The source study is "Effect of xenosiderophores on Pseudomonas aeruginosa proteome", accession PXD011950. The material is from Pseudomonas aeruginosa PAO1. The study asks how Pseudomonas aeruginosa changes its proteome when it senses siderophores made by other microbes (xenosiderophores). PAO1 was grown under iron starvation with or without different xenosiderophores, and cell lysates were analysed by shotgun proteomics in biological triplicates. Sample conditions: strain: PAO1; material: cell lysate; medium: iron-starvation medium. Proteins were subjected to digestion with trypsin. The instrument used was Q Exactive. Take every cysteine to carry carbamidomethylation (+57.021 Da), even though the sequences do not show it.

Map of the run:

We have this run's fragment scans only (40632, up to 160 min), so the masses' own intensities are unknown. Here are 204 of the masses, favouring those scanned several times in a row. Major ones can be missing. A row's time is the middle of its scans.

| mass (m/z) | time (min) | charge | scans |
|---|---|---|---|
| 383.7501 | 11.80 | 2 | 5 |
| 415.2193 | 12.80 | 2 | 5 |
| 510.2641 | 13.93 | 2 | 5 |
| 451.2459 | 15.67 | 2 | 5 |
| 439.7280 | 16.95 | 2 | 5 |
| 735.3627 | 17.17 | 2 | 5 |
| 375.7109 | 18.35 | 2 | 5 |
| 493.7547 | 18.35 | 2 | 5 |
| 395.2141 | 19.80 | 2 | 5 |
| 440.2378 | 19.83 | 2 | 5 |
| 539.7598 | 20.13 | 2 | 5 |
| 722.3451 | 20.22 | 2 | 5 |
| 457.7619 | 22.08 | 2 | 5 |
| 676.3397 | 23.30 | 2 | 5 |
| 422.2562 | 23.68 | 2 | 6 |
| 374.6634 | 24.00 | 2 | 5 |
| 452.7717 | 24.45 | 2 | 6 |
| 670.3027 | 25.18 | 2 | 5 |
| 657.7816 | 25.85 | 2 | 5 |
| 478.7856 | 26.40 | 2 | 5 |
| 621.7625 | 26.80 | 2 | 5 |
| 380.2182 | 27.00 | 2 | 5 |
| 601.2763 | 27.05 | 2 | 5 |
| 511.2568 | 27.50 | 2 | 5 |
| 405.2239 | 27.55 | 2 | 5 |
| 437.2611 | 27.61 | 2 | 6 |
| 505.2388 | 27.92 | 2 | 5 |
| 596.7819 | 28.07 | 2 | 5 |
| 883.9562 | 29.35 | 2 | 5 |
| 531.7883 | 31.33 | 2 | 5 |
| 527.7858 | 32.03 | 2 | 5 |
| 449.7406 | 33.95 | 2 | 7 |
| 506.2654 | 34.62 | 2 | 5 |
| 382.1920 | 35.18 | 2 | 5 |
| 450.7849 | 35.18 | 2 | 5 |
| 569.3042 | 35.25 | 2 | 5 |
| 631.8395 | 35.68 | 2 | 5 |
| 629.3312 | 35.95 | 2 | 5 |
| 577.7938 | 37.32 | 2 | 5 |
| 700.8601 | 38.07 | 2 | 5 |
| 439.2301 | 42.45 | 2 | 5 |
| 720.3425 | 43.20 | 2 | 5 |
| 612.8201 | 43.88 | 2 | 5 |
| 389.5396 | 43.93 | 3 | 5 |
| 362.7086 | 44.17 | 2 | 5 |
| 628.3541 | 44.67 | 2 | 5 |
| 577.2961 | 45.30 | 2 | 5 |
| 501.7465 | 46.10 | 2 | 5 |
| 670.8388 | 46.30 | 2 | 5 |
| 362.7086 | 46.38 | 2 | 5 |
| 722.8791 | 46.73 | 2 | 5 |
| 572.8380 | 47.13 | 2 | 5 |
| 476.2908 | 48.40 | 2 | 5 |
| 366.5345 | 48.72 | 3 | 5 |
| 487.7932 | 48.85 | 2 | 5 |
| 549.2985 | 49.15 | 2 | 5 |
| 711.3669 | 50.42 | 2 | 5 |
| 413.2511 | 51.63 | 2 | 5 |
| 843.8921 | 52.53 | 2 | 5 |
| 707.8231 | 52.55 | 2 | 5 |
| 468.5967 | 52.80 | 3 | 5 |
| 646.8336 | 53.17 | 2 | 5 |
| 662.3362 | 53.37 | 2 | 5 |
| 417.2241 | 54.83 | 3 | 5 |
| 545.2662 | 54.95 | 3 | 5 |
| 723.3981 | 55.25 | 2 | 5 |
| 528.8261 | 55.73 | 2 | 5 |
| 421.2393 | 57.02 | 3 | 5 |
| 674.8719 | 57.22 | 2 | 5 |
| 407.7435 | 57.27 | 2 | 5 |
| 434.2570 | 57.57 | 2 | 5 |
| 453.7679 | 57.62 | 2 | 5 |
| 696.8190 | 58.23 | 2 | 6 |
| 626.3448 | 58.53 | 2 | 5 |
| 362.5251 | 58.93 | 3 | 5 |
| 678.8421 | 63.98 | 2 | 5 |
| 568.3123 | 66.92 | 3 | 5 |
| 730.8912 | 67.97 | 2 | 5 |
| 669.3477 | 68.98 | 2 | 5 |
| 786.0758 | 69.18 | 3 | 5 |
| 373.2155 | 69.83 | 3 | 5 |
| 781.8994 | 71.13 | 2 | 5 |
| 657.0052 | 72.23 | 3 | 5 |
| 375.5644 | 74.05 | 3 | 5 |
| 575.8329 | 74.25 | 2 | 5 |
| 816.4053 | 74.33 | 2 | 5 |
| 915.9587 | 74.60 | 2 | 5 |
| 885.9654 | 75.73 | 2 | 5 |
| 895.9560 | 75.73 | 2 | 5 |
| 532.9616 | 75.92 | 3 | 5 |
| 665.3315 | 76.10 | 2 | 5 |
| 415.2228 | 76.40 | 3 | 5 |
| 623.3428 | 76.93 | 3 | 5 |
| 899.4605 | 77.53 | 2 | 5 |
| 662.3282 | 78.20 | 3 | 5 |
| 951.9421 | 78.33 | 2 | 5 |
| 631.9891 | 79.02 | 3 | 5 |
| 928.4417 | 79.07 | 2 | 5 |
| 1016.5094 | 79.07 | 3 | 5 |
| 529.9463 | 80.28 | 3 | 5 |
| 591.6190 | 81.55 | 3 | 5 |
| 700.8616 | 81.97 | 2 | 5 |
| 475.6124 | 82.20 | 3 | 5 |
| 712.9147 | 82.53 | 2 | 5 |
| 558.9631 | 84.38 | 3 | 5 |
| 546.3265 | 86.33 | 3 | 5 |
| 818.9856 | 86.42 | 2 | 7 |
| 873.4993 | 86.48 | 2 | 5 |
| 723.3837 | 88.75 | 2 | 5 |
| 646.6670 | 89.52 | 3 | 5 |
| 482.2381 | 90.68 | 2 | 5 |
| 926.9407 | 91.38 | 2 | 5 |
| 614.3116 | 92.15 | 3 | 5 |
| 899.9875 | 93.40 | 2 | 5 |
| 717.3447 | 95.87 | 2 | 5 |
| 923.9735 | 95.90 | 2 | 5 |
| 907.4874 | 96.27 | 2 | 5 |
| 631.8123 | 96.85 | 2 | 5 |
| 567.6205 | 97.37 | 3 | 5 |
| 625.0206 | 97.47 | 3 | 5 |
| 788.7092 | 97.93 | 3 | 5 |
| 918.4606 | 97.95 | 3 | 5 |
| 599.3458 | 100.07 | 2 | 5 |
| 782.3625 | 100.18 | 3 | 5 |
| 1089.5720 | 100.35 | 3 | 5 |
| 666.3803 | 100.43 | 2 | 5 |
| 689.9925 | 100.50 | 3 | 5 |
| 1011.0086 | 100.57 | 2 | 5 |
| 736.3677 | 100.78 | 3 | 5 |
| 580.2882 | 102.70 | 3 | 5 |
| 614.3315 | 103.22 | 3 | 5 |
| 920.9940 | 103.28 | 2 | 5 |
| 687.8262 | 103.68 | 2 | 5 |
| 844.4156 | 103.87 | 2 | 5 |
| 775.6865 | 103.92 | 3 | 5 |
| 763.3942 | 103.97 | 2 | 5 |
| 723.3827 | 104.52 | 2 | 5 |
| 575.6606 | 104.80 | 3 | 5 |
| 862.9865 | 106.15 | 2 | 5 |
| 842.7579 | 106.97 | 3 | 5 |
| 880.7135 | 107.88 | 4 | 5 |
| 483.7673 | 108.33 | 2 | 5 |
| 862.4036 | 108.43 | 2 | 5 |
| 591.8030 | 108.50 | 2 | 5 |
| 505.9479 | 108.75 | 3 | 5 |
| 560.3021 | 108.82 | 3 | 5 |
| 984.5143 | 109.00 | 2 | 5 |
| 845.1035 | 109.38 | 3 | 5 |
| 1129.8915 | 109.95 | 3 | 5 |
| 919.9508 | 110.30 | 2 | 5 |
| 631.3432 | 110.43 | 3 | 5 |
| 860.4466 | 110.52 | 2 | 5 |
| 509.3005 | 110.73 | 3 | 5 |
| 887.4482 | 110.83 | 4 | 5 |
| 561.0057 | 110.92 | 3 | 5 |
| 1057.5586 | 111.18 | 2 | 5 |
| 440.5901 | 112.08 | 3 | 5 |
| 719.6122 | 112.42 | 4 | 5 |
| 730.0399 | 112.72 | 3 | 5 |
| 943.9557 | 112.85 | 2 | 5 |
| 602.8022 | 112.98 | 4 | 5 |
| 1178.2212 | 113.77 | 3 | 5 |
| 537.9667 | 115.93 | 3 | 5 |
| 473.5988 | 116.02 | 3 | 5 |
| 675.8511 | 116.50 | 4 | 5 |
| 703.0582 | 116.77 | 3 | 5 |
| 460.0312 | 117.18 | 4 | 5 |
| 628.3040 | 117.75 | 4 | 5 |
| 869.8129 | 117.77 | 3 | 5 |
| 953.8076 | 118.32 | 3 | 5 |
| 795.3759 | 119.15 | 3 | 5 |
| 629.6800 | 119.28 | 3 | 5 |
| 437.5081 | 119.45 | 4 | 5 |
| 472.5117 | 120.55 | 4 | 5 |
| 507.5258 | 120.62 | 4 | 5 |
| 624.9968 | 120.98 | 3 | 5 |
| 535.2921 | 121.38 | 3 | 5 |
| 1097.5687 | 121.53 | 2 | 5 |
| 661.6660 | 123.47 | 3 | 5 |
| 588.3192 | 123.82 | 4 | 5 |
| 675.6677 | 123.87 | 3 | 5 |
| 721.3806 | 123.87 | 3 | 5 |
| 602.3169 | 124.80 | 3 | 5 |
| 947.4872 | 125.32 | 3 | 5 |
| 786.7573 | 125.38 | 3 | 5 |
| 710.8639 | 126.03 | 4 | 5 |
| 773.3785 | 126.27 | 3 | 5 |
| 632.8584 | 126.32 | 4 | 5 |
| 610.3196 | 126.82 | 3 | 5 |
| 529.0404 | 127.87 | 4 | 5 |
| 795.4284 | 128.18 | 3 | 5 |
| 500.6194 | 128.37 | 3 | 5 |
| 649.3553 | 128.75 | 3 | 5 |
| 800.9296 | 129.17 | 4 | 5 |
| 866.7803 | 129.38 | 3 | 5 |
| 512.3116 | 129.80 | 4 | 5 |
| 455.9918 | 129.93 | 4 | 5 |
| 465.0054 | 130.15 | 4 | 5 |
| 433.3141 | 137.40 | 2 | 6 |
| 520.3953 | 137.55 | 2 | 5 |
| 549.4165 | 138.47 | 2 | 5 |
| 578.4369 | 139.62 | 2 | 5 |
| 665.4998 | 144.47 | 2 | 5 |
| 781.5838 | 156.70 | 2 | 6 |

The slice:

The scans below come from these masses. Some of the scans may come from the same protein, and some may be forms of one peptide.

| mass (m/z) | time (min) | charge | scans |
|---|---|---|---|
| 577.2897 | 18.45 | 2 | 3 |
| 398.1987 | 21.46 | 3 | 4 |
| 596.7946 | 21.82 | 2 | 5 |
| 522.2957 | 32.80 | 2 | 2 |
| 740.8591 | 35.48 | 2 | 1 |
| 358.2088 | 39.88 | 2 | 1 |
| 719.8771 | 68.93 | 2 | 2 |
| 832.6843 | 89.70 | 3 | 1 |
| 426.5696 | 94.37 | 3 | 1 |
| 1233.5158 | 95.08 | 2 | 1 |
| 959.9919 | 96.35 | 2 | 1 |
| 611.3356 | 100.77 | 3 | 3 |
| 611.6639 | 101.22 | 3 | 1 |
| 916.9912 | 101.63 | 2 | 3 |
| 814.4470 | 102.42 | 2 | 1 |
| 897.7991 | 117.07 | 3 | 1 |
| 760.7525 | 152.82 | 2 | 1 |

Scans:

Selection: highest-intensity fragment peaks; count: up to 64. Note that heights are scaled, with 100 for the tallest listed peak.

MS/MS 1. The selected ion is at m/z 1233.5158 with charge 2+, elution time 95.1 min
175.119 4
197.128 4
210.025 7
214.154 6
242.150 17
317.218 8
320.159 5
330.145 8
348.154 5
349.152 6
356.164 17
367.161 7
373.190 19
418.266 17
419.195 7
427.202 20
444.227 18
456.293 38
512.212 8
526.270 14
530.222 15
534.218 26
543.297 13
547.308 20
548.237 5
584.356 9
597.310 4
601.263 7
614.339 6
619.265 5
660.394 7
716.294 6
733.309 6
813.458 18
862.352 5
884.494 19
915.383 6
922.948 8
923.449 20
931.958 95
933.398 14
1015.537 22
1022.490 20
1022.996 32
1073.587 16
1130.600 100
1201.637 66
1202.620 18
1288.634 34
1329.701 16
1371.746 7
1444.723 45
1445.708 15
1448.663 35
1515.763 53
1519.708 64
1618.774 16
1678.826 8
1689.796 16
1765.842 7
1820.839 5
Candidate: none found

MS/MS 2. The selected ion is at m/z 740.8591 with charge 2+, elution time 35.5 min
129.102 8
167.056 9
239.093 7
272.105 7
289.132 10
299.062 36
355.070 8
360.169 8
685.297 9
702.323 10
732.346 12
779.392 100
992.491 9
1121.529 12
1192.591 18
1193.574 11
Candidate: CKAENVPGQHGQR (probable, 90%)
Source protein: Small ribosomal subunit protein uS4 (rpsD, O52759)
Peak annotations: b2-NH3 272.11 | b2 289.13 | b3 360.17 | b6-NH3 685.30 | b6 702.32 | precursor-NH3^2 732.35 | y7 779.39 | y9 992.49 | b10 1121.53 | y11 1192.59

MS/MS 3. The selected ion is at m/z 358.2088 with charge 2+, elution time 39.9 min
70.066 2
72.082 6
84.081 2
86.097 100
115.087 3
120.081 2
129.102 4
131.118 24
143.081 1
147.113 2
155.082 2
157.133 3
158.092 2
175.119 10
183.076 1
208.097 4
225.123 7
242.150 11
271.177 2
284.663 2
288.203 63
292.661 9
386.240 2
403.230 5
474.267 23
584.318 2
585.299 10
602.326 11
Candidate: LAGADIR (likely, 75%) / LQANAAK (unlikely, 15%) / IQAANAK (unlikely, 5%)
More than one sequence is compatible with the scan.
Source protein: Alginate export family protein (DY940_06995, A0ABD7K7S1), if the peptide is right
Peak annotations for the first candidate: Imm-L/I 86.10 | a2 157.13 | y1-NH3 158.09 | y1 175.12 | b3 242.15 | y2-NH3 271.18 | y2 288.20 | y6-H2O^2 292.66 | y3 403.23 | y4 474.27 | y6-H2O 584.32 | y6-NH3 585.30 | y6 602.33

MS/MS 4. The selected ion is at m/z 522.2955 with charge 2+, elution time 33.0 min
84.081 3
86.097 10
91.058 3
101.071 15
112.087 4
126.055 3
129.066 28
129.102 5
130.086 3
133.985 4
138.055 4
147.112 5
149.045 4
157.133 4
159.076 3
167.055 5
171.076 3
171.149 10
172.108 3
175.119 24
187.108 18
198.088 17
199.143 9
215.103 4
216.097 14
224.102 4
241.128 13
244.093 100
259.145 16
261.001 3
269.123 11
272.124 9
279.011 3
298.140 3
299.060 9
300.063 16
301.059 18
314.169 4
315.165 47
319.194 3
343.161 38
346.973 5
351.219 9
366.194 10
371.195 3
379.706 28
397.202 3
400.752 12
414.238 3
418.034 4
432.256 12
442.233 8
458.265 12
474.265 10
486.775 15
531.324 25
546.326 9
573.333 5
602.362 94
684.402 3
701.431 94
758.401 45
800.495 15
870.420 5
Candidate: AGDVVAVREK (confident, 99%)
Source protein: Small ribosomal subunit protein uS4 (rpsD, O52759)
Peak annotations: Imm-K-NH3 84.08 | a2 101.07 | Imm-R-NH3 112.09 | b2 129.07 | y1-H2O 129.10 | y1-NH3 130.09 | y1 147.11 | int(VV-CO) 171.15 | int(DV-CO) 187.11 | int(VV) 199.14 | int(DV) 215.10 | a3 216.10 | b3 244.09 | int(GDV) 272.12 | int(DVV) 314.17 | a4 315.17 | b4 343.16 | y6^2 351.22 | int(GDVV) 371.20 | y7^2 400.75 | y3 432.26 | b5 442.23 | y8^2 458.27 | y9^2 486.78 | y4 531.32 | y5 602.36 | y6-NH3 684.40 | y6 701.43 | y7 800.50

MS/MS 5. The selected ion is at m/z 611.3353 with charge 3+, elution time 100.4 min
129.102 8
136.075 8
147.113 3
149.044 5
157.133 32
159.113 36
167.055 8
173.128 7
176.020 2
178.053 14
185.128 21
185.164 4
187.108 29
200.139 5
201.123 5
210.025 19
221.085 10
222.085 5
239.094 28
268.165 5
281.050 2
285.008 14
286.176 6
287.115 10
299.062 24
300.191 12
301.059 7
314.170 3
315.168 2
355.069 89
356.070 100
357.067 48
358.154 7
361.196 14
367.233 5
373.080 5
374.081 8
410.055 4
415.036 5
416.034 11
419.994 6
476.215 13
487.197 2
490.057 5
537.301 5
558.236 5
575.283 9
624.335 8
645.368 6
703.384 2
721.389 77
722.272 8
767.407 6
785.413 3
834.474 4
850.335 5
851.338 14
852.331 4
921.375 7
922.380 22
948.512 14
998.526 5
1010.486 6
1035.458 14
Candidate: AITVNGQTVNIPSYQVK (confident, 99%)
Source protein: Small ribosomal subunit protein uS4 (rpsD, O52759)
Peak annotations: y1-H2O 129.10 | Imm-Y 136.08 | y1 147.11 | a2 157.13 | b2 185.13 | b3-H2O 268.17 | b3 286.18 | int(TVN) 315.17 | y6^2 361.20 | b4-H2O 367.23 | int(PSYQ) 476.22 | y4 537.30 | int(PSYQV) 575.28 | y5 624.34 | y6 721.39 | b8-H2O 767.41 | b8 785.41 | y7 834.47 | y8 948.51 | b10 998.53
Apparently also in the isolation window: SVLAEYAEAHM (2+), giving b2 187.11 | y2 287.12 | b3 300.19 | y3 358.15 | y4 487.20 | y5 558.24 | y7 850.34 | y8 921.38

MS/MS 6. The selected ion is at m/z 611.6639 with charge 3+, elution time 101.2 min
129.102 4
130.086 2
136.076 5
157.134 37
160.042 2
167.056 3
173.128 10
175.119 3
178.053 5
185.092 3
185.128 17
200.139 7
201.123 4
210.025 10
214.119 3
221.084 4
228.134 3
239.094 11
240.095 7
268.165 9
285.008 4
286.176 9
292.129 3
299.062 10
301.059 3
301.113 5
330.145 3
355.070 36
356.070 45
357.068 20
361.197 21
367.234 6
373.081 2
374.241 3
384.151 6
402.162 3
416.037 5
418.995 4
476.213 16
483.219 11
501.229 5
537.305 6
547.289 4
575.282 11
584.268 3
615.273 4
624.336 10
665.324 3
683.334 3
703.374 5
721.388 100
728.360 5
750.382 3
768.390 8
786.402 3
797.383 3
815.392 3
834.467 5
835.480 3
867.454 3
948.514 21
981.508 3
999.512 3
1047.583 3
Against scan 5, this peptide measures about 0.99 Da heavier. Recurring here: scan 5's b2, b3, y4, y5, y6, y6^2, y7 and y8. Moved by the same mass: that scan's b8 to 786.40, b10 to 999.51.
Candidate: AITVN[Deamidated]GQTVNIPSYQVK (probable, 90%)
Source protein: Small ribosomal subunit protein uS4 (rpsD, O52759)
Peak annotations: y1-H2O 129.10 | y1-NH3 130.09 | Imm-Y 136.08 | a2 157.13 | int(TV-CO) 173.13 | int(PS) 185.09 | b2 185.13 | int(NI-CO) 200.14 | int(TV) 201.12 | int(VN) 214.12 | int(NI) 228.13 | b3-H2O 268.17 | b3 286.18 | int(YQ) 292.13 | int(N[Deamidated]GQ) 301.11 | y6^2 361.20 | b4-H2O 367.23 | y3 374.24 | int(N[Deamidated]GQT) 402.16 | int(PSYQ) 476.21 | y4 537.31 | int(PSYQV) 575.28 | y5 624.34 | y6-H2O 703.37 | y6 721.39 | b8-H2O 768.39 | b8 786.40 | y7 834.47 | b9-H2O 867.45 | y8 948.51 | b10-H2O 981.51 | b10 999.51 | y9 1047.58

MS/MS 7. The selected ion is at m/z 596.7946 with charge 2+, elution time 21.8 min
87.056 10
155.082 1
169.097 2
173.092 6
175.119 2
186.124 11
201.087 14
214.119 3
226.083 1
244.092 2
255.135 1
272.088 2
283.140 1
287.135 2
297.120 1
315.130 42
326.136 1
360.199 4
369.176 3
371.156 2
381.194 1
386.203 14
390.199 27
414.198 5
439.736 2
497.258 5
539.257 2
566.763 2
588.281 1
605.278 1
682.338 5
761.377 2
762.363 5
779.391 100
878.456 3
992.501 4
Compared with scan 2, this peptide measures about 288.13 Da lighter. Recurring here: scan 2's y7 and y9. Shifted by that mass: scan 2's b6 to 414.20 (b4 here).
Candidate: AENVPGQHGQR (confident, 99%)
Source protein: Small ribosomal subunit protein uS4 (rpsD, O52759)
Peak annotations: Imm-N 87.06 | int(PG) 155.08 | a2 173.09 | y1 175.12 | int(NV-CO) 186.12 | b2 201.09 | int(NV) 214.12 | int(EN-H2O) 226.08 | int(EN) 244.09 | int(PGQ) 283.14 | a3 287.14 | b3-H2O 297.12 | b3 315.13 | y3 360.20 | a4 386.20 | y7^2 390.20 | b4 414.20 | y8^2 439.74 | y4 497.26 | precursor-NH3^2 588.28 | int(PGQHGQ) 605.28 | y6 682.34 | y7-NH3 762.36 | y7 779.39 | y8 878.46 | y9 992.50

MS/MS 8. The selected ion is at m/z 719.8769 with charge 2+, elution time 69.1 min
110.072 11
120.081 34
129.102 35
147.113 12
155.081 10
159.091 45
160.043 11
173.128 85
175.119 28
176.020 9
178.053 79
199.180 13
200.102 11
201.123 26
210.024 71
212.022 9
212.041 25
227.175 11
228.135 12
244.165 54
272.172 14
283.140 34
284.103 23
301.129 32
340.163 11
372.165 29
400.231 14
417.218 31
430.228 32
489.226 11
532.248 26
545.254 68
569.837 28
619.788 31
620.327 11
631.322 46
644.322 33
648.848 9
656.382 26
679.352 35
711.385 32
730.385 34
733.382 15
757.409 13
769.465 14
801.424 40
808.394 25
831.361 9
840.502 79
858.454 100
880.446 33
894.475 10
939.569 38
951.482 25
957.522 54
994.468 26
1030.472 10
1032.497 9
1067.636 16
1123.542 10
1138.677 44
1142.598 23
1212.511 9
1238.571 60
Candidate: unidentified
Some peaks fit a peptide that may have been co-isolated: WNAQVALQKQPR (2+), giving y1 175.12 | y2 272.17 | b2 301.13 | b3 372.17 | y3 400.23 | y5 656.38 | y6 769.47 | y7 840.50 | y8 939.57 | y9 1067.64 | y10 1138.68

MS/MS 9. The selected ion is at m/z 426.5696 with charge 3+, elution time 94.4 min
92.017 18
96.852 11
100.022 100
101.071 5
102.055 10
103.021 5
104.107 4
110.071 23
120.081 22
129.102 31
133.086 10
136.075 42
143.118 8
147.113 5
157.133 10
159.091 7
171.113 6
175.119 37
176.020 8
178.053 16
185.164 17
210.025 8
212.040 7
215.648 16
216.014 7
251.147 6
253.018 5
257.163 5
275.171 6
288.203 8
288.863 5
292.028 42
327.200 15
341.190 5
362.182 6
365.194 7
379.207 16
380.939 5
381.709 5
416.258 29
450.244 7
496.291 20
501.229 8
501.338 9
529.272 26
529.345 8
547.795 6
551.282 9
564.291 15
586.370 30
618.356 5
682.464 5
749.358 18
Candidate: GRLSDYGLQLR (confident, 99%)
Source protein: Small ribosomal subunit protein uS4 (rpsD, O52759)
Peak annotations: Imm-Q 101.07 | Imm-Y 136.08 | y1 175.12 | y2 288.20 | y3 416.26 | b5 529.27 | y4 529.35 | y5 586.37 | b7 749.36

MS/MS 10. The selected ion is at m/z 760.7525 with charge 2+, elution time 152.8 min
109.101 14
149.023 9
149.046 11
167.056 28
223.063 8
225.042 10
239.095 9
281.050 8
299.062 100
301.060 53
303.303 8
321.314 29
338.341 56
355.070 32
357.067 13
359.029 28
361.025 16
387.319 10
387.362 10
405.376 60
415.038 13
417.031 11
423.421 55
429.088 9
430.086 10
Candidate: unassigned

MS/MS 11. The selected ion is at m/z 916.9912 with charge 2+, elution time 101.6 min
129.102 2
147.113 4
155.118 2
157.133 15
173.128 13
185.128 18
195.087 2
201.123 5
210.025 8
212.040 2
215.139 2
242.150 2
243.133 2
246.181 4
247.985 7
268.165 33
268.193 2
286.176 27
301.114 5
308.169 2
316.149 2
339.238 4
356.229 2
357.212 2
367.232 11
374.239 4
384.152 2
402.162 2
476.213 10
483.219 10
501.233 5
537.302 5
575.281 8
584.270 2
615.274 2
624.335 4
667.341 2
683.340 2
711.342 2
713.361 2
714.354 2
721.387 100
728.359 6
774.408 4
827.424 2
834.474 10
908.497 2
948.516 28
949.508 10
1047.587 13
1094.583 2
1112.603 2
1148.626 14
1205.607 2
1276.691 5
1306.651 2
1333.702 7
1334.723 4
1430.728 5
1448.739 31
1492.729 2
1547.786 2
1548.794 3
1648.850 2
Same neutral mass as scan 6, in a different charge state and at about the same time. Shared peaks include scan 6's b3, y3, y4, y5, y6, y7, y8 and y9.
Candidate: AITVN[Deamidated]GQTVNIPSYQVK (confident, 99%)
Source protein: Small ribosomal subunit protein uS4 (rpsD, O52759)
Peak annotations: y1-H2O 129.10 | y1 147.11 | a2 157.13 | int(TV-CO) 173.13 | b2 185.13 | int(TV) 201.12 | int(IT) 215.14 | y2 246.18 | b3-H2O 268.17 | b3 286.18 | int(N[Deamidated]GQ) 301.11 | int(TVN[Deamidated]) 316.15 | y3-H2O 356.23 | y3-NH3 357.21 | b4-H2O 367.23 | y3 374.24 | int(N[Deamidated]GQT) 402.16 | int(PSYQ) 476.21 | y4 537.30 | int(PSYQV) 575.28 | y5 624.34 | b7-H2O 667.34 | y6 721.39 | y14^2 774.41 | y7 834.47 | y8 948.52 | y9 1047.59 | b11-H2O 1094.58 | b11 1112.60 | y10 1148.63 | y11 1276.69 | y12 1333.70 | y13-H2O 1430.73 | y13 1448.74 | y14 1547.79 | y14 isotope 1548.79 | y15 1648.85

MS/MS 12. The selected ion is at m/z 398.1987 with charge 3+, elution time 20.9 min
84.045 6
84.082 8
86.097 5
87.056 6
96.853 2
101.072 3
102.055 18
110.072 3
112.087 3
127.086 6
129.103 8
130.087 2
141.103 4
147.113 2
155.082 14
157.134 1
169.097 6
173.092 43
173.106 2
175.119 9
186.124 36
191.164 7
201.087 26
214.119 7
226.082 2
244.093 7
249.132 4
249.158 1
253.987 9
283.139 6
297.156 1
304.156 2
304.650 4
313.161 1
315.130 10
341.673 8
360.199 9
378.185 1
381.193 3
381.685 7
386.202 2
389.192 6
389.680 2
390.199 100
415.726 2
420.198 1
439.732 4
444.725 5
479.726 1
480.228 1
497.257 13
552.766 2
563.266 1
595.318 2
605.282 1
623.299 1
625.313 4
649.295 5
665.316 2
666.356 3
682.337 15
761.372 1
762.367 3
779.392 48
The same neutral mass as scan 7, in a different charge state. The peaks in common include scan 7's b3, y1, y3, y4, y6, y7, y7^2 and y8^2.
Candidate: AENVPGQHGQR (confident, 99%)
Source protein: Small ribosomal subunit protein uS4 (rpsD, O52759)
Peak annotations: Imm-E-H2O 84.05 | Imm-N 87.06 | Imm-Q 101.07 | Imm-E 102.06 | Imm-H 110.07 | Imm-R-NH3 112.09 | int(PG-CO) 127.09 | int(PG) 155.08 | a2 173.09 | y1 175.12 | int(NV-CO) 186.12 | b2 201.09 | int(NV) 214.12 | int(EN-H2O) 226.08 | int(EN) 244.09 | y4^2 249.13 | int(PGQ) 283.14 | y5-NH3^2 304.65 | y5^2 313.16 | b3 315.13 | y6^2 341.67 | y3 360.20 | y7-NH3^2 381.69 | y7^2 390.20 | int(PGQH) 420.20 | y8^2 439.73 | y4-NH3 480.23 | y4 497.26 | y10-NH3^2 552.77 | int(PGQHGQ) 605.28 | y5 625.31 | y6-NH3 665.32 | y6 682.34 | y7-NH3 762.37 | y7 779.39

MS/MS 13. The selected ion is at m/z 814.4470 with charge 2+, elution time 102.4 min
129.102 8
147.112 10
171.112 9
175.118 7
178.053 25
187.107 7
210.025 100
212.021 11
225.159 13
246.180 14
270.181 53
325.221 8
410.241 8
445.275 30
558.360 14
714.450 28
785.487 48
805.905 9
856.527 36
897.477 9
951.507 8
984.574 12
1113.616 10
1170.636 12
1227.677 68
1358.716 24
Candidate: IGVMGGEQAAGVLAQVK (confident, 99%)
Source protein: Methylcrotonyl-CoA carboxylase, beta-subunit (liuB, Q9I297)
Peak annotations: y1-H2O 129.10 | y1 147.11 | b2 171.11 | y2 246.18 | b3 270.18 | y4 445.28 | y5 558.36 | y7 714.45 | y8 785.49 | y9 856.53 | y10 984.57 | y11 1113.62 | y12 1170.64 | y13 1227.68 | y14 1358.72

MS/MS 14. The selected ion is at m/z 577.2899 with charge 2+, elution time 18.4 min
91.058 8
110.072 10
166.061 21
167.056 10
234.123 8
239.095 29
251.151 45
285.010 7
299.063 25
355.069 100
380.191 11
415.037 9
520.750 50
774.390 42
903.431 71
Candidate: IHEGGGSAAQAR (probable, 90%)
Source protein: Methylcrotonyl-CoA carboxylase, beta-subunit (liuB, Q9I297)
Peak annotations: Imm-H 110.07 | b2 251.15 | b3 380.19 | y11^2 520.75 | y9 774.39 | y10 903.43

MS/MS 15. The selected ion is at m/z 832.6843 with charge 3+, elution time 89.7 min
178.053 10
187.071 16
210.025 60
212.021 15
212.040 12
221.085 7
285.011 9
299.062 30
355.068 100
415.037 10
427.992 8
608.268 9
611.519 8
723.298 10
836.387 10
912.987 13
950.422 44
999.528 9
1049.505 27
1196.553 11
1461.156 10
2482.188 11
Candidate: unassigned

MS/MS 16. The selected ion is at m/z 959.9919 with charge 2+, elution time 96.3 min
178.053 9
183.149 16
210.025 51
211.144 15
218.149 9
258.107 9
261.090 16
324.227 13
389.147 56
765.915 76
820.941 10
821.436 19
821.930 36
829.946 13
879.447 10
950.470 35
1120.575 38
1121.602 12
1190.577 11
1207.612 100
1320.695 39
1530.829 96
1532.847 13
Candidate: QVEFARIEFISM[Oxidation]YAAK (possible, 60%)
Source protein: Peptidase S8/S53 domain-containing protein (A0A894XAL9), if the peptide is right
Peak annotations: y2 218.15 | b9 1120.58 | b11 1320.70

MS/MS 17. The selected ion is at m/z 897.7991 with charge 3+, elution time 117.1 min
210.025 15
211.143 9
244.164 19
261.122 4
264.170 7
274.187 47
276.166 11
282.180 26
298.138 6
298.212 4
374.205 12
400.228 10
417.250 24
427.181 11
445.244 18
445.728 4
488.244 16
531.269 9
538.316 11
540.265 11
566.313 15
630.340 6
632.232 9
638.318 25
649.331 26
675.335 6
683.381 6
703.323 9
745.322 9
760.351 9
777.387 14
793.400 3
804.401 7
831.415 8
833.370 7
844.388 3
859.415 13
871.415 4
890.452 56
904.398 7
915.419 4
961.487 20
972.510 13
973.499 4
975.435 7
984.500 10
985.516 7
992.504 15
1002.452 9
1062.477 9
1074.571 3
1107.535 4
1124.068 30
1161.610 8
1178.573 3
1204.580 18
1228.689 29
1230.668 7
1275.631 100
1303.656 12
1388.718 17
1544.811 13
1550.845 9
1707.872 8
Candidate: APLYPAEELYGVIPADSKQPYDVR (probable, 90%)
Source protein: Methylcrotonyl-CoA carboxylase, beta-subunit (liuB, Q9I297)
Peak annotations: int(PL) 211.14 | int(YP) 261.12 | b3-H2O 264.17 | y2 274.19 | b3 282.18 | int(PAE) 298.14 | int(PLY) 374.21 | a4 417.25 | int(PAEE) 427.18 | b4 445.24 | y8-NH3^2 488.24 | int(PAEEL) 540.27 | y11^2 638.32 | y5 649.33 | int(PAEELY) 703.32 | y6-NH3 760.35 | y6 777.39 | b8 871.42 | b9 984.50 | y8 992.50 | y9 1107.54 | y20^2 1124.07 | y10 1178.57 | b11 1204.58 | y11 1275.63 | b12 1303.66 | y12 1388.72 | y14 1544.81 | y15 1707.87

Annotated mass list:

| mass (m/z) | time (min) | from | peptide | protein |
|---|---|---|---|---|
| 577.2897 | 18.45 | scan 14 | IHEGGGSAAQAR | liuB |
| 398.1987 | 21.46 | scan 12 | AENVPGQHGQR | rpsD |
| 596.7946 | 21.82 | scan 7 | AENVPGQHGQR | rpsD |
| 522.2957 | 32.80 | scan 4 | AGDVVAVREK | rpsD |
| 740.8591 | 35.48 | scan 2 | CKAENVPGQHGQR | rpsD |
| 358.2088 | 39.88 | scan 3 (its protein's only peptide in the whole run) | LAGADIR (uncertain) | Alginate export family protein (A0ABD7K7S1), if the peptide is right (rests on one peptide) |
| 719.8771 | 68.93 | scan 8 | unknown | - |
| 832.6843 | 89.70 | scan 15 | unknown | - |
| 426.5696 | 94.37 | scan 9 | GRLSDYGLQLR | rpsD |
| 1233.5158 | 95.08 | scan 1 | unknown | - |
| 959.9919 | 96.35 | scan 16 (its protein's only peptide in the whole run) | QVEFARIEFISM[Oxidation]YAAK (uncertain) | Peptidase S8/S53 domain-containing protein (A0A894XAL9), if the peptide is right (rests on one peptide) |
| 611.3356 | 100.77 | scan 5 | AITVNGQTVNIPSYQVK | rpsD |
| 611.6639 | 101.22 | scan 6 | AITVN[Deamidated]GQTVNIPSYQVK | rpsD |
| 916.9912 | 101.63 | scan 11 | AITVN[Deamidated]GQTVNIPSYQVK | rpsD |
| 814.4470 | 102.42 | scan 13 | IGVMGGEQAAGVLAQVK | liuB |
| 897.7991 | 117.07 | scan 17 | APLYPAEELYGVIPADSKQPYDVR | liuB |
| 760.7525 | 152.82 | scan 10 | unknown | - |

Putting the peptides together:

- Scans 2, 4, 5, 6, 7, 9, 11 and 12: 5 peptides of Small ribosomal subunit protein uS4 (rpsD, O52759). These scans cover residues 32-44, 46-56 and 122-148 of its 206 residues.
- Scans 13, 14 and 17: 3 peptides of Methylcrotonyl-CoA carboxylase, beta-subunit (liuB, Q9I297). These scans cover residues 36-47, 281-304 and 442-458 of its 535 residues.